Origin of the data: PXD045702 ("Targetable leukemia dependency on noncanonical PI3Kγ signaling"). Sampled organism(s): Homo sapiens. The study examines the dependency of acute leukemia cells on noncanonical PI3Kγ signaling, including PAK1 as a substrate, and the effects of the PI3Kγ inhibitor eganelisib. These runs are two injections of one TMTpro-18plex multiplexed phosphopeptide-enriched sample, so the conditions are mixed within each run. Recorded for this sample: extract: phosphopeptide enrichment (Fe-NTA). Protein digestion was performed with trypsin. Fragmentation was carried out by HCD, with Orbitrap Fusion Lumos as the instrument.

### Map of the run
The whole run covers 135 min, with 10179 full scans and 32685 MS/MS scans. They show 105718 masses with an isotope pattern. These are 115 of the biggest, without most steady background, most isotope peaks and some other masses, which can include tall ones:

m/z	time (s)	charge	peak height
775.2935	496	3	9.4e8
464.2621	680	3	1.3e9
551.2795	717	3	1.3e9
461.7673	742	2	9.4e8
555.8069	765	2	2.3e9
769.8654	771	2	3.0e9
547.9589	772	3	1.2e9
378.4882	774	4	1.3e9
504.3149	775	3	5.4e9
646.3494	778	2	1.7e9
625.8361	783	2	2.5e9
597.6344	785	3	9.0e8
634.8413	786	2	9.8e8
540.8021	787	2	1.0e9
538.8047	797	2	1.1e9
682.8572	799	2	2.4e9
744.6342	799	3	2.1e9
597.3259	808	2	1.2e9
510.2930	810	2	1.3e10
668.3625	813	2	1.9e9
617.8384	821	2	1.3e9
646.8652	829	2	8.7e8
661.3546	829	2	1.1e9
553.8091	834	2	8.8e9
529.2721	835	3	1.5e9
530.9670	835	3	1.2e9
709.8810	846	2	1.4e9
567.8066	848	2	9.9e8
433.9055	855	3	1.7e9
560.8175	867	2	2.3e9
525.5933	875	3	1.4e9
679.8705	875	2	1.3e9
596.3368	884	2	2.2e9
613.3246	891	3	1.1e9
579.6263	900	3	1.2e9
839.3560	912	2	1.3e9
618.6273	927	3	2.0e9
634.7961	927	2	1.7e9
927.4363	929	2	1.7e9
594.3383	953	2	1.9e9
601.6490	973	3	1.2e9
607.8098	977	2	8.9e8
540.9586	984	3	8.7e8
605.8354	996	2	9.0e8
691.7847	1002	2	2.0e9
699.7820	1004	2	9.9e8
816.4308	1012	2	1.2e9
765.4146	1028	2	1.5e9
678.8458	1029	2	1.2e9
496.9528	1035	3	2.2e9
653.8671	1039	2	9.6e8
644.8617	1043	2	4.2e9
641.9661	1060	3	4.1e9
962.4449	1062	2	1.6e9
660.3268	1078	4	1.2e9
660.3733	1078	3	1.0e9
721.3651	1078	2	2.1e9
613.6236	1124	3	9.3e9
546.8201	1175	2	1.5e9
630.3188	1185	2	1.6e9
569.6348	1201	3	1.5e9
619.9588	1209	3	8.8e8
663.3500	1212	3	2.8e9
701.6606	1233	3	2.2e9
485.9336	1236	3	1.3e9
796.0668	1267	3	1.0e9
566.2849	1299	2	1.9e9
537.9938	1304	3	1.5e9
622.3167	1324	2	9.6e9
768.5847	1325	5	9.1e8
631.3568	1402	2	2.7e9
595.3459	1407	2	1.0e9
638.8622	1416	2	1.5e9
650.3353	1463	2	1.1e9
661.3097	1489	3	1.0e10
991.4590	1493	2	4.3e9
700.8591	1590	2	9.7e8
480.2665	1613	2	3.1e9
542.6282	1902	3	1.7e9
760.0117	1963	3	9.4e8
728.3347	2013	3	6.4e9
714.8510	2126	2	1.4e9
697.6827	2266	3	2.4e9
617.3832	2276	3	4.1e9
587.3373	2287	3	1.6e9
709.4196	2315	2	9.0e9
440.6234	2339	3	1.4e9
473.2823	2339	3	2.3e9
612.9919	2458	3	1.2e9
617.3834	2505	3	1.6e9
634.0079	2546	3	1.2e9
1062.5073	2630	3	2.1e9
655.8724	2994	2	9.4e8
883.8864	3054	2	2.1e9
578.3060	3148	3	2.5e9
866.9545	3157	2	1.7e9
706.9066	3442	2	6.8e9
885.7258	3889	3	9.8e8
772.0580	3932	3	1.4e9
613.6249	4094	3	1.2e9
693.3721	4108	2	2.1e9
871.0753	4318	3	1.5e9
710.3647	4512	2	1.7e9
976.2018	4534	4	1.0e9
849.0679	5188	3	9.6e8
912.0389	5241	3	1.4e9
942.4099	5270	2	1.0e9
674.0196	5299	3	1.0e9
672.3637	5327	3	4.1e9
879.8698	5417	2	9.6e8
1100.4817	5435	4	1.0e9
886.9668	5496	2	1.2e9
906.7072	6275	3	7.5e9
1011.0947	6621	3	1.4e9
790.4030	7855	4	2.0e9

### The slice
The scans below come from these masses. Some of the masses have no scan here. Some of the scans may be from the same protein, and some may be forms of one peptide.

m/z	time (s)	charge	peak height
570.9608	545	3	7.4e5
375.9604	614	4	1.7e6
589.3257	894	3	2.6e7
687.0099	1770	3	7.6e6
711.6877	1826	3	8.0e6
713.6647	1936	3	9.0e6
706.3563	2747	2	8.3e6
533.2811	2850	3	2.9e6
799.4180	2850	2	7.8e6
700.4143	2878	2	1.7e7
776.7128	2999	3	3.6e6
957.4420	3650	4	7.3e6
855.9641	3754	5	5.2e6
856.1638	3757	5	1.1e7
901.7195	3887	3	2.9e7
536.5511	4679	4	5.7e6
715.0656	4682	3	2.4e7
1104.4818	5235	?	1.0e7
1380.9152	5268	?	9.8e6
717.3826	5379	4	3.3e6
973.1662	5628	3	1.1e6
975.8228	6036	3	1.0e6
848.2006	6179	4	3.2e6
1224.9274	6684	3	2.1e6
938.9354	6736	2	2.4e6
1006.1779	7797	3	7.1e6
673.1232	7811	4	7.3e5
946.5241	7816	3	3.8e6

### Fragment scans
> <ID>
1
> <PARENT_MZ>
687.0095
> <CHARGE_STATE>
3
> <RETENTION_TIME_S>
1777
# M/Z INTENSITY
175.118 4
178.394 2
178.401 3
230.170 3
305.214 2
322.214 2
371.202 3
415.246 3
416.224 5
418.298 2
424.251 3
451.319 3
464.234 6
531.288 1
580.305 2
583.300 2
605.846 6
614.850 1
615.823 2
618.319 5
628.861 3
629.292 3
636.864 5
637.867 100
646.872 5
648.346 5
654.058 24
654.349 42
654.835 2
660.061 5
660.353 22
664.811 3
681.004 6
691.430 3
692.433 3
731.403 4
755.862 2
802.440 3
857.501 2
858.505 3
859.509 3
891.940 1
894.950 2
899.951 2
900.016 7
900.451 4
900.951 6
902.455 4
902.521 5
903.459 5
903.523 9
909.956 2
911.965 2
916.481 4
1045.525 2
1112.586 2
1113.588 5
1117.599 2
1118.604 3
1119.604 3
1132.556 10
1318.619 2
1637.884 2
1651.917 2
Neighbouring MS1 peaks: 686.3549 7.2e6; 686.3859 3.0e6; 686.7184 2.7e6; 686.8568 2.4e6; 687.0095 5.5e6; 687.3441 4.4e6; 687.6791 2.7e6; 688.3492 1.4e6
Suggested sequence: [TMTpro]-LRS[Phospho]ADSENALSVQER
Estimated confidence: almost certain
Source protein: Mitogen-activated protein kinase kinase kinase 3 (MAP3K3, Q99759)
Fragment matches: {"175.118": "y1", "305.214": "cleaved tag", "322.214": "b3-H3PO4^2", "371.202": "b3^2", "415.246": "b5-H3PO4^2", "418.298": "b1", "464.234": "b5^2", "531.288": "y4", "580.305": "b8-H3PO4^2", "615.823": "b9-H3PO4^2", "618.319": "y5", "629.292": "b8^2", "654.349": "precursor-H3PO4^3", "664.811": "b9^2", "681.004": "precursor-H2O^3", "731.403": "y6", "755.862": "b11-H2O^2", "802.440": "y7", "916.481": "y8", "1045.525": "y9", "1132.556": "y10", "1318.619": "y12"}

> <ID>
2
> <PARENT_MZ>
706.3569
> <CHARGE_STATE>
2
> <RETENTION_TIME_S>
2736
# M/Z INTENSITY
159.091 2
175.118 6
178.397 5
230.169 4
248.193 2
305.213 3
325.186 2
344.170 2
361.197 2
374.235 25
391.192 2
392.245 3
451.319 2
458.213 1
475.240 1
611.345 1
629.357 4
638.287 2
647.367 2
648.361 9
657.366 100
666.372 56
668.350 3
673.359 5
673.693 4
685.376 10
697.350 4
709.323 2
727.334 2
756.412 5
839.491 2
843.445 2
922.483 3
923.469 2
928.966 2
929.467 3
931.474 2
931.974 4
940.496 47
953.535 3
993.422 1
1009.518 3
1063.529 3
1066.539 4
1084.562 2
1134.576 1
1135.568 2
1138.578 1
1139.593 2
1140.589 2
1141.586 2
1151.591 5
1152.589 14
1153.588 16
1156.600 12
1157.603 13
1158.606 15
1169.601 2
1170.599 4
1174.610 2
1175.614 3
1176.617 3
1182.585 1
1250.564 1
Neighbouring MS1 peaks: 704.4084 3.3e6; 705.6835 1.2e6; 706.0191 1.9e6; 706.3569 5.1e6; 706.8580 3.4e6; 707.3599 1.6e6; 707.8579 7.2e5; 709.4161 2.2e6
Suggested sequence: [TMTpro]-S[Phospho]PSAPINWR
Estimated confidence: almost certain
Source protein: Mitogen-activated protein kinase kinase kinase 3 (MAP3K3, Q99759)
Fragment matches: {"159.091": "immonium W", "175.118": "y1", "305.213": "cleaved tag", "325.186": "internal PIN", "344.170": "y2-NH3", "361.197": "y2", "458.213": "y3-NH3", "475.240": "y3", "629.357": "b4-H3PO4", "638.287": "b3-H2O", "657.366": "precursor-H3PO4^2", "668.350": "y5-NH3", "685.376": "y5", "697.350": "precursor-H2O^2", "709.323": "b4-H2O", "727.334": "b4", "756.412": "y6", "839.491": "b6-H3PO4", "843.445": "y7", "922.483": "y8-H2O", "923.469": "y8-NH3", "940.496": "y8", "953.535": "b7-H3PO4"}

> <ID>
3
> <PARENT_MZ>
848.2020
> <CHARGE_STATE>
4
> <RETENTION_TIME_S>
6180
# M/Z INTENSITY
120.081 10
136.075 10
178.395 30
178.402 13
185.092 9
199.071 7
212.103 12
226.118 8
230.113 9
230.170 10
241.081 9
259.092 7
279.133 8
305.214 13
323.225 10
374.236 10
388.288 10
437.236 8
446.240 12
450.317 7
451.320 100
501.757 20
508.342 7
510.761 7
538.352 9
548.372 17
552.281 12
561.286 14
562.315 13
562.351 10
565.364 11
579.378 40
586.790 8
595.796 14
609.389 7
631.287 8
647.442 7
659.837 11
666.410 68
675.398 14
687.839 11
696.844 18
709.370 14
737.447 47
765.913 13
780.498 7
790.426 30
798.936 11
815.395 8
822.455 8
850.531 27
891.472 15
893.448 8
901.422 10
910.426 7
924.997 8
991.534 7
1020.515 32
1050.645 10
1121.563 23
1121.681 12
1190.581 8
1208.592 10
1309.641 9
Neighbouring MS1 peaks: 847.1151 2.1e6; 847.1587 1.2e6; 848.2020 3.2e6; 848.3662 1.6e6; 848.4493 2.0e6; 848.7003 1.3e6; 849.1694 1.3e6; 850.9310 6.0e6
Suggested sequence: [TMTpro]-EQLDTETSTTQSETIQTAASLLASQK[TMTpro]
Estimated confidence: almost certain
Source protein: Poly(A) polymerase alpha (PAPOLA, P51003)
Fragment matches: {"212.103": "internal TQ-H2O", "230.113": "internal TQ", "305.214": "cleaved tag", "451.320": "y1", "562.315": "b2", "562.351": "y2-NH3", "579.378": "y2", "666.410": "y3", "675.398": "b3", "737.447": "y4", "790.426": "b4", "850.531": "y5", "891.472": "b5", "1020.515": "b6", "1050.645": "y7", "1121.563": "b7", "1121.681": "y8", "1190.581": "b8-H2O", "1208.592": "b8", "1309.641": "b9"}

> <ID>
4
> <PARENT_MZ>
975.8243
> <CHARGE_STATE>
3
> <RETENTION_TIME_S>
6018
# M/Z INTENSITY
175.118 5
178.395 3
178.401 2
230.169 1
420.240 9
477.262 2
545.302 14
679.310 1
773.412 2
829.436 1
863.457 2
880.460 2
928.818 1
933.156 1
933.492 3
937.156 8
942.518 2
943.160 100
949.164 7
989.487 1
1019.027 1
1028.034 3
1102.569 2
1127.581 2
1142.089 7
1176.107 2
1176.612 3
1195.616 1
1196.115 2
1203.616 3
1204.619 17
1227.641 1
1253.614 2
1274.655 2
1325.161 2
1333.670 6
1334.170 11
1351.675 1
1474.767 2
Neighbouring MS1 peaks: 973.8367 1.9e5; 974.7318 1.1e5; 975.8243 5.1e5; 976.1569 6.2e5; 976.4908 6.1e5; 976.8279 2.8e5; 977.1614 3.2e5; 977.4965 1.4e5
Suggested sequence: [TMTpro]-DGPPSALGS[Phospho]RESLATLSELDLGAER
Estimated confidence: highly likely
Source protein: RAS protein activator like-3 (RASAL3, Q86YV0)
Fragment matches: {"175.118": "y1", "420.240": "b1", "477.262": "b2", "545.302": "y5", "773.412": "y7", "829.436": "b6", "863.457": "b15-H3PO4^2", "880.460": "y16^2", "942.518": "b7", "943.160": "precursor-H3PO4^3", "989.487": "y9", "1028.034": "b18-H3PO4^2", "1102.569": "y10", "1127.581": "y22-H3PO4^2", "1142.089": "b20-H3PO4^2", "1176.107": "y23-H3PO4^2", "1176.612": "y23-H3PO4^2 isotope", "1203.616": "y11", "1204.619": "y24-H3PO4^2", "1253.614": "y24^2", "1274.655": "y12", "1474.767": "y14"}

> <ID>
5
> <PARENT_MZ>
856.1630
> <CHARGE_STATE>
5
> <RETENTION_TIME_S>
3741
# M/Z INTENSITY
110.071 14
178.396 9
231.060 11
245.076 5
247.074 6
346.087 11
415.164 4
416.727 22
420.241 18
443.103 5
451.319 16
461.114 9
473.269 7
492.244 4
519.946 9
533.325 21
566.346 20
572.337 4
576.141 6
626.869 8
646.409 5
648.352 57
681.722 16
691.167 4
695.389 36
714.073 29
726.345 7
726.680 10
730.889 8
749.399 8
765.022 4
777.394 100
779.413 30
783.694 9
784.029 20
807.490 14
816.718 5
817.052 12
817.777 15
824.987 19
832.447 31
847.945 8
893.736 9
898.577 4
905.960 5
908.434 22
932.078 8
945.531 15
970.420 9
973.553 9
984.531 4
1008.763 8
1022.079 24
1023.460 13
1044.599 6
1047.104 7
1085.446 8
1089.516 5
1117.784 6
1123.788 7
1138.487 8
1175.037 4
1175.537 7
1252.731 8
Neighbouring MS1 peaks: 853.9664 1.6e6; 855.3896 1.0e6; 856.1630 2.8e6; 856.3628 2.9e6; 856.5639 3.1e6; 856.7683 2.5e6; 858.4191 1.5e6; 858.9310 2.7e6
Suggested sequence: [TMTpro]-DLDEMDDDDDDDDVGDHDDDHPGMEVVLHEDK[TMTpro] with an M+1 precursor
Estimated confidence: almost certain
Source protein: 116 kDa U5 small nuclear ribonucleoprotein component (EFTUD2, Q15029)
Fragment matches: {"110.071": "immonium H", "231.060": "internal DD", "245.076": "internal DE", "247.074": "internal MD", "346.087": "internal DDD", "415.164": "internal PGME", "416.727": "y4^2", "420.241": "b1", "451.319": "y1", "461.114": "internal DDDD", "473.269": "y5^2", "519.946": "y11^3", "533.325": "b2", "566.346": "y2", "572.337": "y7^2", "648.352": "b3", "695.389": "y3", "726.345": "y16^3", "726.680": "y16^3 isotope", "730.889": "y10^2", "749.399": "a4", "777.394": "b4", "779.413": "y11^2", "783.694": "y18^3", "784.029": "y18^3 isotope", "816.718": "y19^3", "817.052": "y19^3 isotope", "832.447": "y4", "847.945": "y12^2", "908.434": "b5", "945.531": "y5", "1023.460": "b6", "1044.599": "y6", "1138.487": "b7", "1175.037": "y18^2", "1175.537": "y18^2 isotope"}

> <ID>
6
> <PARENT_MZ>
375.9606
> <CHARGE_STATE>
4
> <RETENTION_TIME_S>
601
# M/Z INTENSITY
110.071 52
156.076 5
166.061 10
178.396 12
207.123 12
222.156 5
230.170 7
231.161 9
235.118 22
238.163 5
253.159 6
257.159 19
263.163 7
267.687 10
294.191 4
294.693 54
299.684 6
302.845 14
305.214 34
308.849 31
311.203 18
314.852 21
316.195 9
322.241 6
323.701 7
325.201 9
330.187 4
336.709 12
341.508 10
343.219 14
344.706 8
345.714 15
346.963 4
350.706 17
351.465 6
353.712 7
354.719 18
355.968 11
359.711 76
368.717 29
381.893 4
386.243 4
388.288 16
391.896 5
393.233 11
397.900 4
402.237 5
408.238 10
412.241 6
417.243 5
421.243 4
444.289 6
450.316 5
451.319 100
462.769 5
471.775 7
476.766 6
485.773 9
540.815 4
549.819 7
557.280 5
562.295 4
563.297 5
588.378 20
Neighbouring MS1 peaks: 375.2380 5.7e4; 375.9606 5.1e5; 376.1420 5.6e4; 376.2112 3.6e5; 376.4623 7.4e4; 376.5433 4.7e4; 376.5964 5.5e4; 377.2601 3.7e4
Suggested sequence: [TMTpro]-RTSS[Phospho]PHK[TMTpro]
Estimated confidence: about even
Runners-up: [TMTpro]-RTS[Phospho]SPHK[TMTpro] (about even)
Positional isomers that this scan does not fully resolve.
Source protein: Poly(A) polymerase alpha (PAPOLA, P51003)
Fragment matches (first sequence): {"110.071": "immonium H", "207.123": "internal PH-CO", "231.161": "b1^2", "235.118": "internal PH", "294.693": "y2^2", "305.214": "cleaved tag", "316.195": "b3-H2O^2", "325.201": "b3^2", "343.219": "y3^2", "351.465": "precursor-H3PO4^4", "359.711": "b4-H3PO4^2", "408.238": "b5-H3PO4^2", "421.243": "y5-H3PO4^2", "451.319": "y1", "476.766": "b6-H3PO4^2", "588.378": "y2"}

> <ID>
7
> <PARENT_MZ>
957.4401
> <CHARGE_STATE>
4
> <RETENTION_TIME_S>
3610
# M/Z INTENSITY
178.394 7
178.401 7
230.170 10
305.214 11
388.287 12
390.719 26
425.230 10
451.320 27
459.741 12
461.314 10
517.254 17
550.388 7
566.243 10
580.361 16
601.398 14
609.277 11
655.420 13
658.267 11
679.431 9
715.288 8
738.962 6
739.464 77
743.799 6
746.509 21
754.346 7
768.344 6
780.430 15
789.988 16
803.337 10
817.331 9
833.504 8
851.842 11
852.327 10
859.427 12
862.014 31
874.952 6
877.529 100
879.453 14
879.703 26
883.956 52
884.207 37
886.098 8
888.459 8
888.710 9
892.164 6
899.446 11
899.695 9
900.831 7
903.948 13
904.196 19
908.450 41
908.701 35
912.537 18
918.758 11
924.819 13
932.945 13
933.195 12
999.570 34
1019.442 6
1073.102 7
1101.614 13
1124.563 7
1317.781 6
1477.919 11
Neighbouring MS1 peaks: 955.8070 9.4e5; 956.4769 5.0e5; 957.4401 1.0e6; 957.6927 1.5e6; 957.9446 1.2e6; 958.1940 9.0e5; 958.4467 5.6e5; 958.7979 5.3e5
Suggested sequence: [TMTpro]-RFGDS[Phospho]S[Phospho]DS[Phospho]DNGFSSTGSTPAK[TMTpro]PTVEK[TMTpro]
Estimated confidence: highly likely
Source protein: m7GpppN-mRNA hydrolase (DCP2, Q8IU60)
Fragment matches: {"305.214": "cleaved tag", "390.719": "b4^2", "425.230": "b5-H3PO4^2", "451.320": "y1", "461.314": "b1", "566.243": "b7-H3PO4^2", "580.361": "y2", "601.398": "internal PAK[TMTpro]", "655.420": "y6^2", "679.431": "y3", "739.464": "y8^2", "780.430": "b4", "789.988": "y9^2", "833.504": "y10^2", "862.014": "y11^2", "877.529": "y5", "912.537": "y12^2", "932.945": "precursor-H3PO4^4", "933.195": "precursor-H3PO4^4 isotope", "999.570": "y14^2", "1073.102": "y15^2", "1101.614": "y16^2", "1477.919": "y8"}

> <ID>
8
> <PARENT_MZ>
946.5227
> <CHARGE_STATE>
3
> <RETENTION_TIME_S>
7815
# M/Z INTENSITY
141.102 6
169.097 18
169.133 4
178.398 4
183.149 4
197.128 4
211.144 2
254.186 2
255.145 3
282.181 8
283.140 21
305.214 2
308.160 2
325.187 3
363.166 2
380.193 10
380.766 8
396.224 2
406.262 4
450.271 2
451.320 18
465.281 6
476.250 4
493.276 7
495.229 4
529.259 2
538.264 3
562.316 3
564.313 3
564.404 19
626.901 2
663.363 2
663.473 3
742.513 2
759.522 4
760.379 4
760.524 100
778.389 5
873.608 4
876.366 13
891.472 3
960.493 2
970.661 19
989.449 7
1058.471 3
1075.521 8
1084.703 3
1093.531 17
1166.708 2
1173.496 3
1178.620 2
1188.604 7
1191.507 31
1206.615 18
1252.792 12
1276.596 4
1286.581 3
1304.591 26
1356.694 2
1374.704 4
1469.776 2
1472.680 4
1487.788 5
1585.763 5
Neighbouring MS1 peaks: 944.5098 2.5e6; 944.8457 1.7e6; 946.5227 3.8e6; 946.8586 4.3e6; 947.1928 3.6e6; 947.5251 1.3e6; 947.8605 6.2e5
Suggested sequence: [TMTpro]-TSS[Phospho]TDLSDIPALPANPIPVIK[TMTpro]
Estimated confidence: about even
Runners-up: [TMTpro]-TS[Phospho]STDLSDIPALPANPIPVIK[TMTpro] (about even); [TMTpro]-TSST[Phospho]DLSDIPALPANPIPVIK[TMTpro] (less likely)
Positional isomers that this scan does not fully resolve.
Source protein: Poly(A) polymerase alpha (PAPOLA, P51003)
Fragment matches (first sequence): {"141.102": "internal PA-CO", "169.097": "internal PA", "169.133": "internal PV-CO", "183.149": "internal IP-CO", "197.128": "internal PV", "211.144": "internal IP", "282.181": "internal IPA", "283.140": "internal PAN", "305.214": "cleaved tag", "325.187": "internal NPI", "380.193": "internal PANP", "380.766": "y4^2", "396.224": "internal LPAN", "406.262": "b1", "450.271": "internal PALPA", "451.320": "y1", "493.276": "internal PANPI", "562.316": "b3-H3PO4", "564.313": "internal PALPAN", "564.404": "y2", "626.901": "y9^2", "663.363": "b4-H3PO4", "663.473": "y3", "742.513": "y4-H2O", "760.524": "y4", "778.389": "b5-H3PO4", "873.608": "y5", "876.366": "b5", "891.472": "b6-H3PO4", "970.661": "y6", "989.449": "b6", "1058.471": "b7-H2O", "1084.703": "y7", "1093.531": "b8-H3PO4", "1173.496": "b8-H2O", "1191.507": "b8", "1206.615": "b9-H3PO4", "1252.792": "y9", "1276.596": "a9", "1286.581": "b9-H2O", "1304.591": "b9", "1374.704": "b11-H3PO4", "1472.680": "b11", "1487.788": "b12-H3PO4", "1585.763": "b12"}

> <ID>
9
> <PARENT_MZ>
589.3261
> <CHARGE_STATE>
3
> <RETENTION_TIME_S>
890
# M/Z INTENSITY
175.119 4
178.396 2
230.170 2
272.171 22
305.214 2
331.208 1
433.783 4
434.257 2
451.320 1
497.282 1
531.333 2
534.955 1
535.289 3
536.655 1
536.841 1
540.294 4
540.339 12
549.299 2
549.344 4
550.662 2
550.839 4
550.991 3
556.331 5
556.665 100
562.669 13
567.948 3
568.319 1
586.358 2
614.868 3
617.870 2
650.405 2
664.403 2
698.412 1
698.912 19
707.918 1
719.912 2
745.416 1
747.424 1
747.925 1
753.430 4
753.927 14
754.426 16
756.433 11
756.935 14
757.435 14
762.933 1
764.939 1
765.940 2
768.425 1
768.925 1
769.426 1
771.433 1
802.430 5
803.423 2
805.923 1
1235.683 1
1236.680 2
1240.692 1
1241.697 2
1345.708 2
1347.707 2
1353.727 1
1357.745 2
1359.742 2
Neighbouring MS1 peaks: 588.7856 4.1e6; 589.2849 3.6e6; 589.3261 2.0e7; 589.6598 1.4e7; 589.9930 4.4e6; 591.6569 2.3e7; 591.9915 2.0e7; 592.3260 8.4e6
Suggested sequence: [TMTpro]-EK[TMTpro]PHAGVS[Phospho]PR
Estimated confidence: almost certain
Source protein: Lysine-specific demethylase 9 (RSBN1, Q5VWQ0)
Fragment matches: {"175.119": "y1", "272.171": "y2", "305.214": "cleaved tag", "433.783": "b2^2", "434.257": "b1", "497.282": "y5-H3PO4", "550.839": "b4^2", "556.665": "precursor-H3PO4^3", "568.319": "y6-H3PO4", "586.358": "b5^2", "614.868": "b6^2", "617.870": "y9-H3PO4^2", "664.403": "b7^2", "698.912": "b8-H3PO4^2", "802.430": "y8-H3PO4"}

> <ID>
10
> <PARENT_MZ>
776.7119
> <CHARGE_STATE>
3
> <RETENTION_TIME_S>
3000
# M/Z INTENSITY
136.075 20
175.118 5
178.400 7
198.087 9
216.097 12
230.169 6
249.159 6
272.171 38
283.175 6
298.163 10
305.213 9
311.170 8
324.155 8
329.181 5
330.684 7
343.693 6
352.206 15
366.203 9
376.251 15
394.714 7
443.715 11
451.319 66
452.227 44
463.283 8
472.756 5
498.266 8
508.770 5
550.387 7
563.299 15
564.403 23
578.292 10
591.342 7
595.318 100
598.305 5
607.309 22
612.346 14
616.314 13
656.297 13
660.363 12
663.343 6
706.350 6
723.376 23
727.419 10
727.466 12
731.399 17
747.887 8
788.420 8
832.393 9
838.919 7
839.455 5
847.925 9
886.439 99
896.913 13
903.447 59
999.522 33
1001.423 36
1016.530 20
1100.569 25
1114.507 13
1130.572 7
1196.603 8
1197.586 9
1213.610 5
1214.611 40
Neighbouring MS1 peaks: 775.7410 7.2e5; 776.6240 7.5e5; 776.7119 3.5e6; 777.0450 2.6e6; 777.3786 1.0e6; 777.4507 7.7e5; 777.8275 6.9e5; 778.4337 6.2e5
Suggested sequence: [TMTpro]-ASQS[Phospho]AGDINTIYQPPEPR
Estimated confidence: almost certain
Source protein: Mitogen-activated protein kinase kinase kinase 3 (MAP3K3, Q99759)
Fragment matches: {"136.075": "immonium Y", "175.118": "y1", "198.087": "internal SQ-H2O", "216.097": "internal SQ", "272.171": "y2", "298.163": "y5^2", "305.213": "cleaved tag", "311.170": "internal INT-H2O", "324.155": "internal PPE", "329.181": "internal INT", "376.251": "b1", "463.283": "b2", "498.266": "y4", "578.292": "y5-NH3", "591.342": "b3", "595.318": "y5", "660.363": "b4-H3PO4", "706.350": "y6-NH3", "723.376": "y6", "731.399": "b5-H3PO4", "788.420": "b6-H3PO4", "886.439": "y7", "903.447": "b7-H3PO4", "999.522": "y8", "1001.423": "b7", "1016.530": "b8-H3PO4", "1100.569": "y9", "1114.507": "b8", "1130.572": "b9-H3PO4", "1196.603": "y10-H2O", "1197.586": "y10-NH3", "1214.611": "y10"}

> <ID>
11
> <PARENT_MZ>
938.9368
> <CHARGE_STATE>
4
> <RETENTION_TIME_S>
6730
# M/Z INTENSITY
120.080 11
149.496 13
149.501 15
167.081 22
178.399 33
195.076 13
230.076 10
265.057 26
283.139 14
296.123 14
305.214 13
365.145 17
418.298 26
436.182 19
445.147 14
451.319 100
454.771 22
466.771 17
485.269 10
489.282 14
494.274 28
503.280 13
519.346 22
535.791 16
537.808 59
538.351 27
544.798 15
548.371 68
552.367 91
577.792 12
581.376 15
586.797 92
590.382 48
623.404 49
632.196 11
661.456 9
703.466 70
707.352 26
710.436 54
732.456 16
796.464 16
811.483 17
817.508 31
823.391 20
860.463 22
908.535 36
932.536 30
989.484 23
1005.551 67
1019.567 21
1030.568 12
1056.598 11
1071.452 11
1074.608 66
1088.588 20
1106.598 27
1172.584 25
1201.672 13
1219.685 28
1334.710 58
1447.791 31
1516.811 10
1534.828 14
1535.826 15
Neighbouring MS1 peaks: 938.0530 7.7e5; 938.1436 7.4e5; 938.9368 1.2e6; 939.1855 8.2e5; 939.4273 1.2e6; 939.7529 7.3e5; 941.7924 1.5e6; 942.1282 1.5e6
Suggested sequence: [TMTpro]-LTALNDSSLDLSMDSDNS[Phospho]MSVPS[Phospho]PTSATK[TMTpro]
Estimated confidence: about even
Runners-up: [TMTpro]-LTALNDSSLDLSMDS[Phospho]DNSMSVPS[Phospho]PTSATK[TMTpro] (less likely); [TMTpro]-LTALNDSSLDLSMDSDNSMS[Phospho]VPS[Phospho]PTSATK[TMTpro] (less likely)
Positional isomers that this scan does not fully resolve.
Source protein: Poly(A) polymerase alpha (PAPOLA, P51003)
Fragment matches (first sequence): {"230.076": "internal ND", "265.057": "internal PS[Phospho]", "305.214": "cleaved tag", "418.298": "b1", "451.319": "y1", "454.771": "y6^2", "489.282": "y7-H3PO4^2", "519.346": "b2", "537.808": "y8-H3PO4^2", "552.367": "y2", "577.792": "y8-H2O^2", "586.797": "y8^2", "590.382": "b3", "623.404": "y3", "703.466": "b4", "710.436": "y4", "811.483": "y5", "817.508": "b5", "908.535": "y6", "932.536": "b6", "1019.567": "b7", "1074.608": "y8-H3PO4", "1088.588": "b8-H2O", "1106.598": "b8", "1172.584": "y8", "1201.672": "b9-H2O", "1219.685": "b9", "1334.710": "b10", "1447.791": "b11", "1516.811": "b12-H2O", "1534.828": "b12", "1535.826": "b12 isotope"}

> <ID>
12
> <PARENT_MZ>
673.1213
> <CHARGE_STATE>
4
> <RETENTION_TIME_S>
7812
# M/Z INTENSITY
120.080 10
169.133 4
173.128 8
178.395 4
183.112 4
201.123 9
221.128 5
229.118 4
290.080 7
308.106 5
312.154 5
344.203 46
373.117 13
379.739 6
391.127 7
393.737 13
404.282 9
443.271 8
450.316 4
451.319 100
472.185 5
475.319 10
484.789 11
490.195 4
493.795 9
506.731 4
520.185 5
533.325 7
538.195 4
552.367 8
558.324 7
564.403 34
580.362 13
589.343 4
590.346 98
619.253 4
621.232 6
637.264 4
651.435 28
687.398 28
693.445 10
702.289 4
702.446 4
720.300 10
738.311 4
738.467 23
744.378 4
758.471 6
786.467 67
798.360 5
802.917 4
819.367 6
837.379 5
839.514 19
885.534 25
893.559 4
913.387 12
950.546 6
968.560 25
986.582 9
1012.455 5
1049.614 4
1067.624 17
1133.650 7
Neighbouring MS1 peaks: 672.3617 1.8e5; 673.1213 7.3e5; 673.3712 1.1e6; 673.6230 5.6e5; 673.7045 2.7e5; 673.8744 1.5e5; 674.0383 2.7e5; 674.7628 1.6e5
Suggested sequence: [TMTpro]-VADPVVTFC[Carbamidomethyl]ETVVETSSLK[TMTpro]
Estimated confidence: almost certain
Source protein: 116 kDa U5 small nuclear ribonucleoprotein component (EFTUD2, Q15029)
Fragment matches: {"120.080": "immonium F", "173.128": "internal VT-CO", "183.112": "internal VT-H2O", "201.123": "internal VT", "229.118": "internal VE", "290.080": "internal C[Carbamidomethyl]E", "308.106": "internal FC[Carbamidomethyl]", "312.154": "internal DPV", "373.117": "internal C[Carbamidomethyl]ET-H2O", "391.127": "internal C[Carbamidomethyl]ET", "404.282": "b1", "451.319": "y1", "475.319": "b2", "490.195": "internal C[Carbamidomethyl]ETV", "538.195": "internal TFC[Carbamidomethyl]E", "564.403": "y2", "590.346": "b3", "651.435": "y3", "687.398": "b4", "738.467": "y4", "758.471": "a5", "786.467": "b5", "839.514": "y5", "885.534": "b6", "950.546": "y6-H2O", "968.560": "y6", "986.582": "b7", "1049.614": "y7-H2O", "1067.624": "y7", "1133.650": "b8"}

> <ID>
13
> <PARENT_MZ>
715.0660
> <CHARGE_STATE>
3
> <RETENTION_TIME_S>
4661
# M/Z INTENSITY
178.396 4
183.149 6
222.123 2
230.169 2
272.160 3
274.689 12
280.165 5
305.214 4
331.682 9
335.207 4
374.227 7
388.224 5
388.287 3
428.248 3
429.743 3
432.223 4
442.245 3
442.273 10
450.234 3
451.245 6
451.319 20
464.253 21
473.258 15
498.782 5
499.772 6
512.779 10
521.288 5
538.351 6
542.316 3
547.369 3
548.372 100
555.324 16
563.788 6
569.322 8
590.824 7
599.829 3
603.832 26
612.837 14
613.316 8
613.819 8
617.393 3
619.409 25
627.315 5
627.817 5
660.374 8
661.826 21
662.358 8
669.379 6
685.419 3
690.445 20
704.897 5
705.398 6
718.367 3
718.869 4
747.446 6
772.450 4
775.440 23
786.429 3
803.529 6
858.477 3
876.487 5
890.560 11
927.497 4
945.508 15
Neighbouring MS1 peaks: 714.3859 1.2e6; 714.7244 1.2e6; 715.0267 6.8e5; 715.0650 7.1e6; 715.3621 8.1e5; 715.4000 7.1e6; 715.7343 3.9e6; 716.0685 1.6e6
Suggested sequence: [TMTpro]-HYGITS[Phospho]PISLAAPK[TMTpro]
Estimated confidence: almost certain
Source protein: Poly(A) polymerase alpha (PAPOLA, P51003)
Fragment matches: {"272.160": "internal GIT", "274.689": "y2^2", "305.214": "cleaved tag", "331.682": "b3^2", "388.224": "b4^2", "429.743": "b5-H2O^2", "442.273": "b1", "451.319": "y1", "473.258": "b6-H3PO4^2", "548.372": "y2", "619.409": "y3", "627.315": "b8^2", "627.817": "b8^2 isotope", "661.826": "b9-H2O^2", "662.358": "b3", "690.445": "y4", "718.367": "b10-H2O^2", "718.869": "b10-H2O^2 isotope", "747.446": "a4", "775.440": "b4", "803.529": "y5", "858.477": "b5-H2O", "876.487": "b5", "890.560": "y6", "945.508": "b6-H3PO4"}

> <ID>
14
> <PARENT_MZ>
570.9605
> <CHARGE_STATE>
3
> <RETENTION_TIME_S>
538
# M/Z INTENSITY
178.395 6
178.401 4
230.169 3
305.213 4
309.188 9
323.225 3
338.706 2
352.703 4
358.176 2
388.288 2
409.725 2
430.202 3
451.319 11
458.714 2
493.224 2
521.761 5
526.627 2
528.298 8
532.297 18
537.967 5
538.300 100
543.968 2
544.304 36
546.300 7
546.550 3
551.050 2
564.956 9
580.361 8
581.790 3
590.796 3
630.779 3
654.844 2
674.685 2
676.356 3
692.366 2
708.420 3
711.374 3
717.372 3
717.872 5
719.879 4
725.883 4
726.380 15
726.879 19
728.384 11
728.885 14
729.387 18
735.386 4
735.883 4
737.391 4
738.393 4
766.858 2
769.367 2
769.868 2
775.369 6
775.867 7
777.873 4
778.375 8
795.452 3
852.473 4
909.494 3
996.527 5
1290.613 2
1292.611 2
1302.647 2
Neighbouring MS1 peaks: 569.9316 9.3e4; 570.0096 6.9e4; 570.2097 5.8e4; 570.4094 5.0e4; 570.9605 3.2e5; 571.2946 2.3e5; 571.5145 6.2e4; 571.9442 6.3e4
Suggested sequence: [TMTpro]-RSS[Phospho]SGGSQEK[TMTpro]
Estimated confidence: about even
Runners-up: [TMTpro]-RS[Phospho]SSGGSQEK[TMTpro] (about even)
Positional isomers that this scan does not fully resolve.
Source protein: Lysine-specific demethylase 9 (RSBN1, Q5VWQ0)
Fragment matches (first sequence): {"305.213": "cleaved tag", "309.188": "b3-H3PO4^2", "352.703": "b4-H3PO4^2", "358.176": "b3^2", "409.725": "b6-H3PO4^2", "430.202": "b5^2", "451.319": "y1", "458.714": "b6^2", "493.224": "b7-H2O^2", "538.300": "precursor-H3PO4^3", "564.956": "precursor-H2O^3", "580.361": "y2", "581.790": "b9-H3PO4^2", "630.779": "b9^2", "708.420": "y3", "795.452": "y4", "852.473": "y5", "909.494": "y6", "996.527": "y7"}

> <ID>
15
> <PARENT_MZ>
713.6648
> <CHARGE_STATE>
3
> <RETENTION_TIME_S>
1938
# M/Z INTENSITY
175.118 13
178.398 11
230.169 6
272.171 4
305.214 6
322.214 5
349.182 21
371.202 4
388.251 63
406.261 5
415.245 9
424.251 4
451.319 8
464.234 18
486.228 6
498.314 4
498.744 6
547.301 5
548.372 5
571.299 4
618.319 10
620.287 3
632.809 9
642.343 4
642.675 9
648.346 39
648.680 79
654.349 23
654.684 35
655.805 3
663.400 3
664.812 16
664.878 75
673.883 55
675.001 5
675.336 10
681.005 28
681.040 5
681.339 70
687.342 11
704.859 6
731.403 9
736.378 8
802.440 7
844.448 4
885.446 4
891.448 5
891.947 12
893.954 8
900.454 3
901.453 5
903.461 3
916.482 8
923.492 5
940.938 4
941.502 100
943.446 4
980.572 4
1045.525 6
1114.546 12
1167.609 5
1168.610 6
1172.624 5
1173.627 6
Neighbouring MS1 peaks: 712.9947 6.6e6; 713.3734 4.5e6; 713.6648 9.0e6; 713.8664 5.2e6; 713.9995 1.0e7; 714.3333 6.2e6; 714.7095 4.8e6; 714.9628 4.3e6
Against scan 1, this peptide measures about 79.97 Da heavier. The peaks in common include that scan's b3^2, b5^2, y1, y5, y6, y7, y8 and y9.
Suggested sequence: [TMTpro]-LRS[Phospho]ADS[Phospho]ENALSVQER
Estimated confidence: almost certain
Source protein: Mitogen-activated protein kinase kinase kinase 3 (MAP3K3, Q99759)
Fragment matches: {"175.118": "y1", "305.214": "cleaved tag", "322.214": "b3-H3PO4^2", "371.202": "b3^2", "415.245": "b5-H3PO4^2", "464.234": "b5^2", "498.744": "b6-H3PO4^2", "618.319": "y5", "620.287": "b8-H3PO4^2", "655.805": "b9-H3PO4^2", "681.005": "precursor-H3PO4^3", "731.403": "y6", "802.440": "y7", "916.482": "y8", "1045.525": "y9", "1114.546": "y10-H3PO4"}

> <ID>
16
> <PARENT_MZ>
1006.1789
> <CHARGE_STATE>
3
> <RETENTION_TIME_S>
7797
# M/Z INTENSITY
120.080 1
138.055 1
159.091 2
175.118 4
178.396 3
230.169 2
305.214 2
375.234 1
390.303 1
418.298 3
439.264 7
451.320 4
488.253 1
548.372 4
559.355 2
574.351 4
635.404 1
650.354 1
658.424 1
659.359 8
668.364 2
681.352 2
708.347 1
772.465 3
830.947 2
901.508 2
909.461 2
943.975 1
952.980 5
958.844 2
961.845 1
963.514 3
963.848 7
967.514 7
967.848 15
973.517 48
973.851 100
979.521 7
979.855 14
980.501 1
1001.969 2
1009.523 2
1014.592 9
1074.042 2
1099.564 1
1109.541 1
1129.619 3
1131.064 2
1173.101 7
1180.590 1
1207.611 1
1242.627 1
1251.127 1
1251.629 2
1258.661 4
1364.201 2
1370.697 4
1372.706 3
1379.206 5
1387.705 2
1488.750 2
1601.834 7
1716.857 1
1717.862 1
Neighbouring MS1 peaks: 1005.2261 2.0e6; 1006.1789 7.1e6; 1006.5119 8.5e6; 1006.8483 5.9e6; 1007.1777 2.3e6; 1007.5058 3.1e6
Suggested sequence: [TMTpro]-ISS[Phospho]FRPVEDITEEDLENVAITVR
Estimated confidence: highly likely
Runners-up: [TMTpro]-IS[Phospho]SFRPVEDITEEDLENVAITVR (less likely)
Positional isomers that this scan does not fully resolve.
Source protein: Cell division cycle-associated 7-like protein (CDCA7L, Q96GN5)
Fragment matches (first sequence): {"120.080": "immonium F", "175.118": "y1", "305.214": "cleaved tag", "375.234": "y3", "390.303": "a1", "418.298": "b1", "439.264": "b5-H3PO4^2", "488.253": "b5^2", "559.355": "y5", "574.351": "b3-H3PO4", "658.424": "y6", "659.359": "b9-H3PO4^2", "708.347": "b9^2", "772.465": "y7", "830.947": "b12-H3PO4^2", "901.508": "y8", "952.980": "b14-H3PO4^2", "973.517": "precursor-H3PO4^3", "973.851": "precursor-H3PO4^3 isotope", "1001.969": "b14^2", "1009.523": "b15-H3PO4^2", "1014.592": "y9", "1074.042": "b16-H3PO4^2", "1099.564": "y19^2", "1129.619": "y10", "1131.064": "b17-H3PO4^2", "1173.101": "y20^2", "1180.590": "b18-H3PO4^2", "1207.611": "y21-H3PO4^2", "1251.127": "y22-H3PO4^2", "1251.629": "y22-H3PO4^2 isotope", "1258.661": "y11", "1372.706": "b22-H3PO4^2", "1387.705": "y12", "1488.750": "y13", "1601.834": "y14", "1716.857": "y15", "1717.862": "y15 isotope"}

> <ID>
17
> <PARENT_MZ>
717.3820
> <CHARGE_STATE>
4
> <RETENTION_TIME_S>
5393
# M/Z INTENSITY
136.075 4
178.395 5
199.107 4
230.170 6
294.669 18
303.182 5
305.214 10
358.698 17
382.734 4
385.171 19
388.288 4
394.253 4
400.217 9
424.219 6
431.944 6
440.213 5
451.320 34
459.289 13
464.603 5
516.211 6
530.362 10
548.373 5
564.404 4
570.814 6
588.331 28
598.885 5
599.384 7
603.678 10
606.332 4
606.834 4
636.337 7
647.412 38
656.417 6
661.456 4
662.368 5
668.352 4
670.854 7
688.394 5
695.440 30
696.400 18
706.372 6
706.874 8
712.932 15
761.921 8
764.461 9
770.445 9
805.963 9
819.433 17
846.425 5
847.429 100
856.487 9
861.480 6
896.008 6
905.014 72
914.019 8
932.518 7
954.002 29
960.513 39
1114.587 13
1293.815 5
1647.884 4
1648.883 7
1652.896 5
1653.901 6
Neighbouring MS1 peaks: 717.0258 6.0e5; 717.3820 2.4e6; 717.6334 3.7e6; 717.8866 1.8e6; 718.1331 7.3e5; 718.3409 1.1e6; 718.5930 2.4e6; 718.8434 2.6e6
Suggested sequence: [TMTpro]-PGEQMIPTADMPK[TMTpro]S[Phospho]PFK[TMTpro]
Estimated confidence: almost certain
Source protein: Lysine-specific demethylase 9 (RSBN1, Q5VWQ0)
Fragment matches: {"199.107": "internal PT", "305.214": "cleaved tag", "382.734": "y4-H3PO4^2", "385.171": "internal PTAD", "451.320": "y1", "459.289": "b2", "464.603": "y6^3", "516.211": "internal PTADM", "530.362": "internal PK[TMTpro]", "588.331": "b3", "598.885": "y5-H3PO4^2", "636.337": "y11^3", "647.412": "y6-H3PO4^2", "695.440": "y3", "696.400": "y6^2", "712.932": "y7-H3PO4^2", "761.921": "y7^2", "764.461": "y4-H3PO4", "770.445": "y8-H3PO4^2", "805.963": "y9-H3PO4^2", "819.433": "y8^2", "847.429": "b5", "856.487": "y10-H3PO4^2", "905.014": "y11-H3PO4^2", "932.518": "a6", "954.002": "y11^2", "960.513": "b6", "1293.815": "y6-H3PO4"}

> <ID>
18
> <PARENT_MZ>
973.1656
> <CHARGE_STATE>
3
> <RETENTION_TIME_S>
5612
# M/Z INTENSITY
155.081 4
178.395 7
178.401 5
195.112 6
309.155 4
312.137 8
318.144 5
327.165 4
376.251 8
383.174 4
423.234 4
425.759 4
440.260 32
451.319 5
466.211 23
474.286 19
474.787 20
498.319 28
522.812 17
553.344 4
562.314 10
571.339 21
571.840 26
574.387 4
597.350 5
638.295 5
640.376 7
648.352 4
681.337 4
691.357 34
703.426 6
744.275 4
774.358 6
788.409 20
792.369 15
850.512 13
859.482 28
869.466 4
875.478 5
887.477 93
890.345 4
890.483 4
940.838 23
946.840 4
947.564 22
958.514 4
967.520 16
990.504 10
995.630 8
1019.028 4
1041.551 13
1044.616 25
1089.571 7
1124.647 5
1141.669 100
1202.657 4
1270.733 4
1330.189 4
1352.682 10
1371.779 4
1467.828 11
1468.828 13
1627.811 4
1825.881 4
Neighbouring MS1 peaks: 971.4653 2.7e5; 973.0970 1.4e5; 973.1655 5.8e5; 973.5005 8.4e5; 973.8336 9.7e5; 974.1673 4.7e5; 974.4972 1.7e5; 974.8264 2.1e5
Suggested sequence: [TMTpro]-AGEEPVPGPMT[Phospho]PTQPPPPLSLPPAR
Estimated confidence: almost certain
Source protein: Lysine-specific demethylase 6B (KDM6B, O15054)
Fragment matches: {"155.081": "internal PG", "195.112": "internal PP", "309.155": "internal PTQ-H2O", "327.165": "internal PTQ", "376.251": "b1", "383.174": "internal PGPM", "423.234": "y4-NH3", "425.759": "y8^2", "440.260": "y4", "474.286": "y9^2", "474.787": "y9^2 isotope", "522.812": "y10^2", "553.344": "y5", "562.314": "b3", "571.339": "y11^2", "571.840": "y11^2 isotope", "640.376": "y6", "691.357": "b4", "788.409": "b5", "850.512": "y8", "859.482": "a6", "869.466": "b6-H2O", "887.477": "b6", "947.564": "y9", "1041.551": "b8", "1044.616": "y10", "1124.647": "y11-NH3", "1141.669": "y11", "1352.682": "b11-H3PO4", "1467.828": "y14", "1468.828": "y14 isotope"}

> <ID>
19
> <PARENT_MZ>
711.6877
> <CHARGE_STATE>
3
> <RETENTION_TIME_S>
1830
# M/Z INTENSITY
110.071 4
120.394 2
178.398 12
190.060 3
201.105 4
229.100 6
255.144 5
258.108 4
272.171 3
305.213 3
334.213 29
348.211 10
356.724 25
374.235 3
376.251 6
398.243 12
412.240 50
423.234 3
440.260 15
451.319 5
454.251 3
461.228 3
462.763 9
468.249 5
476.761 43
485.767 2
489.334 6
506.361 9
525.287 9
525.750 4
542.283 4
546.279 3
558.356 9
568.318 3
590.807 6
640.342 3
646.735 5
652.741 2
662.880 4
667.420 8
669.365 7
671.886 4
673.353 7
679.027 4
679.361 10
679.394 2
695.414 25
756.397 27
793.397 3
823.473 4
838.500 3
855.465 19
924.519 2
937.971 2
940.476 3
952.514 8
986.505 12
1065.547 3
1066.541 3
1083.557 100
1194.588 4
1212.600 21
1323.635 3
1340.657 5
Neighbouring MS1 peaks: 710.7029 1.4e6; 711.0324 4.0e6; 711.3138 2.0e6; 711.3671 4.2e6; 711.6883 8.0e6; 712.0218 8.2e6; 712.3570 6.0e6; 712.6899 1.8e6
Suggested sequence: [TMTpro]-ALS[Phospho]HQEPMVSTQPAPR
Estimated confidence: almost certain
Source protein: RAS protein activator like-3 (RASAL3, Q86YV0)
Fragment matches: {"110.071": "immonium H", "201.105": "internal PM-CO", "229.100": "internal PM", "255.144": "y2-NH3", "258.108": "internal QE", "272.171": "y2", "305.213": "cleaved tag", "348.211": "b4-H3PO4^2", "376.251": "b1", "412.240": "b5-H3PO4^2", "423.234": "y4-NH3", "440.260": "y4", "461.228": "b5^2", "476.761": "b6-H3PO4^2", "489.334": "b2", "525.287": "b7-H3PO4^2", "525.750": "b6^2", "542.283": "y10^2", "558.356": "b3-H3PO4", "568.318": "y5", "590.807": "b8-H3PO4^2", "640.342": "b9-H3PO4^2", "669.365": "y6", "679.027": "precursor-H3PO4^3", "679.361": "precursor-H3PO4^3 isotope", "695.414": "b4-H3PO4", "756.397": "y7", "793.397": "b4", "823.473": "b5-H3PO4", "855.465": "y8", "952.514": "b6-H3PO4", "986.505": "y9", "1065.547": "y10-H2O", "1066.541": "y10-NH3", "1083.557": "y10", "1194.588": "y11-H2O", "1212.600": "y11", "1323.635": "y12-NH3", "1340.657": "y12"}

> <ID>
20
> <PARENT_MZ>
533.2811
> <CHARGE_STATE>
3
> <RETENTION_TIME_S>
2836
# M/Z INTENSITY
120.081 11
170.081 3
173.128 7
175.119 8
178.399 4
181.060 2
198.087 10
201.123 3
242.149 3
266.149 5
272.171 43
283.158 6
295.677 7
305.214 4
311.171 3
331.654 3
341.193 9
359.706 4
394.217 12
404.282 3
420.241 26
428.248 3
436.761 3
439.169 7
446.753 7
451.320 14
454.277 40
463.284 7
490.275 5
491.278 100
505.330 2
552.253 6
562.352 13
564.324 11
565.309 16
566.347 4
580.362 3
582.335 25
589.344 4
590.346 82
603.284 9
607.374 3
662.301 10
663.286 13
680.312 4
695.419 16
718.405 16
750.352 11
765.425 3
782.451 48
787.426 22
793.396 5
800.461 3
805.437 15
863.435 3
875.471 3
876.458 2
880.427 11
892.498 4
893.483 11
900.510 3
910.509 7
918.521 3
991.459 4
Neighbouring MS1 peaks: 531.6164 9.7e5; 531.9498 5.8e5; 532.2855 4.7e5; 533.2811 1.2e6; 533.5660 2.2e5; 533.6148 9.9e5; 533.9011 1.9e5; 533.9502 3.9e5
Suggested sequence: [TMTpro]-DAVQSLQLS[Phospho]PR
Estimated confidence: almost certain
Source protein: RAS protein activator like-3 (RASAL3, Q86YV0)
Fragment matches: {"173.128": "internal SL-CO", "175.119": "y1", "201.123": "internal SL", "242.149": "internal LQ", "272.171": "y2", "305.214": "cleaved tag", "331.654": "y5-H2O^2", "341.193": "y3-H3PO4", "420.241": "b1", "428.248": "internal VQSL", "439.169": "y3", "454.277": "y4-H3PO4", "463.284": "a2", "491.278": "b2", "552.253": "y4", "562.352": "a3", "582.335": "y5-H3PO4", "590.346": "b3", "662.301": "y5-H2O", "663.286": "y5-NH3", "680.312": "y5", "695.419": "y6-H3PO4", "718.405": "b4", "782.451": "y7-H3PO4", "787.426": "b5-H2O", "793.396": "y6", "805.437": "b5", "880.427": "y7", "900.510": "b6-H2O", "910.509": "y8-H3PO4", "918.521": "b6", "991.459": "y8-NH3"}

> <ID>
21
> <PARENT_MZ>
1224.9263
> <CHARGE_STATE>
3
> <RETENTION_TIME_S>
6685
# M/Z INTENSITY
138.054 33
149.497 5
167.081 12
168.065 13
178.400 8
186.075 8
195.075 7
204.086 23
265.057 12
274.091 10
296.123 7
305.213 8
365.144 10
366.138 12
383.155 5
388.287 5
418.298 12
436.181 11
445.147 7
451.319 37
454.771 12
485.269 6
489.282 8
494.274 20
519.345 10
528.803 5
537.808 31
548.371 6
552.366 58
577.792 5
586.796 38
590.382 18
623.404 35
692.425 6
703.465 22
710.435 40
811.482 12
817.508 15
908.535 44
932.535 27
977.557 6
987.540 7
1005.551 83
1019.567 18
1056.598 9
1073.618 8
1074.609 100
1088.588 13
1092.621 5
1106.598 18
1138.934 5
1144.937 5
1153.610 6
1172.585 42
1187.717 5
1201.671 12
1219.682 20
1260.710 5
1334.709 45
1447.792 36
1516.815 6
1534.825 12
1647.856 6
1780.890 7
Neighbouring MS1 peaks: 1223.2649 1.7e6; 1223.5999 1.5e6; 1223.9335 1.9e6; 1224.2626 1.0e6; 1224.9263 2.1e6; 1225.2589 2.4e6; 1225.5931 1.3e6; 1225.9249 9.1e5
Suggested sequence: [TMTpro]-LTALNDSSLDLSMDSDNSMSVPS[Phospho]PTSATK[TMTpro]
Estimated confidence: almost certain
Source protein: Poly(A) polymerase alpha (PAPOLA, P51003)
Fragment matches: {"265.057": "internal PS[Phospho]", "305.213": "cleaved tag", "418.298": "b1", "451.319": "y1", "454.771": "y6^2", "489.282": "y7-H3PO4^2", "519.345": "b2", "537.808": "y8-H3PO4^2", "552.366": "y2", "577.792": "y8-H2O^2", "586.796": "y8^2", "590.382": "b3", "623.404": "y3", "692.425": "y4-H2O", "703.465": "b4", "710.435": "y4", "811.482": "y5", "817.508": "b5", "908.535": "y6", "932.535": "b6", "977.557": "y7-H3PO4", "1019.567": "b7", "1074.609": "y8-H3PO4", "1088.588": "b8-H2O", "1106.598": "b8", "1172.585": "y8", "1201.671": "b9-H2O", "1219.682": "b9", "1260.710": "y10-H3PO4", "1334.709": "b10", "1447.792": "b11", "1516.815": "b12-H2O", "1534.825": "b12", "1647.856": "b13-H2O", "1780.890": "b14"}

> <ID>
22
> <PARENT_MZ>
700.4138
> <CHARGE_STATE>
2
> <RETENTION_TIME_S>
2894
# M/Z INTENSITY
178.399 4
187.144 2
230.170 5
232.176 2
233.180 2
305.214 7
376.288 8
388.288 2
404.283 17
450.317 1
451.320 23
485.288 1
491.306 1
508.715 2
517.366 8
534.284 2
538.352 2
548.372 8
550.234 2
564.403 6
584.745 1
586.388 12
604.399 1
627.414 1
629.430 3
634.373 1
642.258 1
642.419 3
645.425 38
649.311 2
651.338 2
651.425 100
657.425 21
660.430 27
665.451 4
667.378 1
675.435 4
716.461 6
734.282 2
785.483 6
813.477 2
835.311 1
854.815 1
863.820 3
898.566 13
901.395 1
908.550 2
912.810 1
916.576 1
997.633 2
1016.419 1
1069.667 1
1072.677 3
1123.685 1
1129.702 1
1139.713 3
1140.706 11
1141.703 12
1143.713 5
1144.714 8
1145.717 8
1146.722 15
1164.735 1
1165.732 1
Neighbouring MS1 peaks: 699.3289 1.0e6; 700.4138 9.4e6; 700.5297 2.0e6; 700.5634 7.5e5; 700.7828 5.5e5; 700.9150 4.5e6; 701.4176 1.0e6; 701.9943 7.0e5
Suggested sequence: [TMTpro]-VLS[Phospho]APPK[TMTpro]
Estimated confidence: almost certain
Source protein: RAS protein activator like-3 (RASAL3, Q86YV0)
Fragment matches: {"305.214": "cleaved tag", "376.288": "a1", "404.283": "b1", "451.320": "y1", "517.366": "b2", "548.372": "y2", "586.388": "b3-H3PO4", "627.414": "y3-H2O", "645.425": "y3", "651.425": "precursor-H3PO4^2", "657.425": "b4-H3PO4", "716.461": "y4", "785.483": "y5-H3PO4", "898.566": "y6-H3PO4"}

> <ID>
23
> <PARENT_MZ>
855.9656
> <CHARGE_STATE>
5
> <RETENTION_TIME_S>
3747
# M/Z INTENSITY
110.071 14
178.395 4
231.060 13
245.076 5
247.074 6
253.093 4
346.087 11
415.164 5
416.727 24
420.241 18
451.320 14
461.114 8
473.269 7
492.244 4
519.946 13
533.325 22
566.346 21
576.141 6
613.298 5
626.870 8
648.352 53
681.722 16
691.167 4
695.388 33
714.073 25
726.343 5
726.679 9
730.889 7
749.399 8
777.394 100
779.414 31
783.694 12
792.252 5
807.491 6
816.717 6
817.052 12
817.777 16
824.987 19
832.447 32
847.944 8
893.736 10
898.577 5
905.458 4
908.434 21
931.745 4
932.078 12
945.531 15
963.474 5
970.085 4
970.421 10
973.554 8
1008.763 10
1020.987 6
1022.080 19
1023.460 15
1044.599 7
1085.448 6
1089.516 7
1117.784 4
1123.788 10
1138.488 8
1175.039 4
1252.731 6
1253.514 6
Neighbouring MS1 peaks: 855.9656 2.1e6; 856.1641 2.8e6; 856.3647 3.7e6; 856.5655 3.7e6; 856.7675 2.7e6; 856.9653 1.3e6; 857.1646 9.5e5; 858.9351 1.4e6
Suggested sequence: [TMTpro]-DLDEMDDDDDDDDVGDHDDDHPGMEVVLHEDK[TMTpro]
Estimated confidence: almost certain
Source protein: 116 kDa U5 small nuclear ribonucleoprotein component (EFTUD2, Q15029)
Fragment matches: {"110.071": "immonium H", "231.060": "internal DD", "245.076": "internal DE", "247.074": "internal MD", "253.093": "internal DH", "346.087": "internal DDD", "415.164": "internal PGME", "416.727": "y4^2", "420.241": "b1", "451.320": "y1", "461.114": "internal DDDD", "473.269": "y5^2", "519.946": "y11^3", "533.325": "b2", "566.346": "y2", "613.298": "internal PGMEVV", "648.352": "b3", "695.388": "y3", "726.343": "y16^3", "726.679": "y16^3 isotope", "730.889": "y10^2", "749.399": "a4", "777.394": "b4", "779.414": "y11^2", "783.694": "y18^3", "816.717": "y19^3", "817.052": "y19^3 isotope", "832.447": "y4", "847.944": "y12^2", "905.458": "y13^2", "908.434": "b5", "931.745": "y22^3", "932.078": "y22^3 isotope", "945.531": "y5", "970.085": "y23^3", "970.421": "y23^3 isotope", "1023.460": "b6", "1044.599": "y6", "1138.488": "b7", "1175.039": "y18^2", "1253.514": "b8"}

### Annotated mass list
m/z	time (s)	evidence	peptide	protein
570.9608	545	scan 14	[TMTpro]-RSS[Phospho]SGGSQEK[TMTpro] (site uncertain)	RSBN1
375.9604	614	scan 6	[TMTpro]-RTSS[Phospho]PHK[TMTpro] (site uncertain)	PAPOLA
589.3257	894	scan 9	[TMTpro]-EK[TMTpro]PHAGVS[Phospho]PR	RSBN1
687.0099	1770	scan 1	[TMTpro]-LRS[Phospho]ADSENALSVQER	MAP3K3
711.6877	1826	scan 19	[TMTpro]-ALS[Phospho]HQEPMVSTQPAPR	RASAL3
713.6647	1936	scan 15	[TMTpro]-LRS[Phospho]ADS[Phospho]ENALSVQER	MAP3K3
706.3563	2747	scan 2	[TMTpro]-S[Phospho]PSAPINWR	MAP3K3
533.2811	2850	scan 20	[TMTpro]-DAVQSLQLS[Phospho]PR	RASAL3
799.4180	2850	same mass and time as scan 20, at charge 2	[TMTpro]-DAVQSLQLS[Phospho]PR	RASAL3
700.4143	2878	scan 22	[TMTpro]-VLS[Phospho]APPK[TMTpro]	RASAL3
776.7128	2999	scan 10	[TMTpro]-ASQS[Phospho]AGDINTIYQPPEPR	MAP3K3
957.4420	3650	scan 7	[TMTpro]-RFGDS[Phospho]S[Phospho]DS[Phospho]DNGFSSTGSTPAK[TMTpro]PTVEK[TMTpro]	DCP2
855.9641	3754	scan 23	[TMTpro]-DLDEMDDDDDDDDVGDHDDDHPGMEVVLHEDK[TMTpro]	EFTUD2
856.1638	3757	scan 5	[TMTpro]-DLDEMDDDDDDDDVGDHDDDHPGMEVVLHEDK[TMTpro] with an M+1 precursor	EFTUD2
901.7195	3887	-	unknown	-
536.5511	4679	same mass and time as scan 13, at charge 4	[TMTpro]-HYGITS[Phospho]PISLAAPK[TMTpro]	PAPOLA
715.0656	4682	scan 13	[TMTpro]-HYGITS[Phospho]PISLAAPK[TMTpro]	PAPOLA
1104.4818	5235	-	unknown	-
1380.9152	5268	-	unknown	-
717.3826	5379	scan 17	[TMTpro]-PGEQMIPTADMPK[TMTpro]S[Phospho]PFK[TMTpro]	RSBN1
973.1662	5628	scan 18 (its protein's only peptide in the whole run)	[TMTpro]-AGEEPVPGPMT[Phospho]PTQPPPPLSLPPAR	KDM6B (rests on one peptide)
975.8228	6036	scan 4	[TMTpro]-DGPPSALGS[Phospho]RESLATLSELDLGAER	RASAL3
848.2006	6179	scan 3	[TMTpro]-EQLDTETSTTQSETIQTAASLLASQK[TMTpro]	PAPOLA
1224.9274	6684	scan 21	[TMTpro]-LTALNDSSLDLSMDSDNSMSVPS[Phospho]PTSATK[TMTpro]	PAPOLA
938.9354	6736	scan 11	[TMTpro]-LTALNDSSLDLSMDSDNS[Phospho]MSVPS[Phospho]PTSATK[TMTpro] (site uncertain)	PAPOLA
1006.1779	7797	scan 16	[TMTpro]-ISS[Phospho]FRPVEDITEEDLENVAITVR (site uncertain)	CDCA7L
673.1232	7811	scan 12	[TMTpro]-VADPVVTFC[Carbamidomethyl]ETVVETSSLK[TMTpro]	EFTUD2
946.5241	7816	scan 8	[TMTpro]-TSS[Phospho]TDLSDIPALPANPIPVIK[TMTpro] (site uncertain)	PAPOLA

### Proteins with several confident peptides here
- Scans 1, 2, 10 and 15: 3 peptides of Mitogen-activated protein kinase kinase kinase 3 (MAP3K3, Q99759). These scans cover residues 144-161, 335-349 and 355-363 of its 626 residues.
- Scans 3, 6, 8, 11, 13 and 21: 5 peptides of Poly(A) polymerase alpha (PAPOLA, P51003). These scans cover residues 19-32, 515-543, 651-657 and 690-736 of its 745 residues.
- Scans 4, 19, 20 and 22: 4 peptides of RAS protein activator like-3 (RASAL3, Q86YV0). These scans cover residues 49-64, 70-76, 220-244 and 980-990 of its 1011 residues.
- Scans 5, 12 and 23: 2 peptides of 116 kDa U5 small nuclear ribonucleoprotein component (EFTUD2, Q15029). These scans cover residues 32-63 and 655-673 of its 972 residues.
- Scans 9, 14 and 17: 3 peptides of Lysine-specific demethylase 9 (RSBN1, Q5VWQ0). These scans cover residues 74-83, 90-99 and 534-550 of its 802 residues.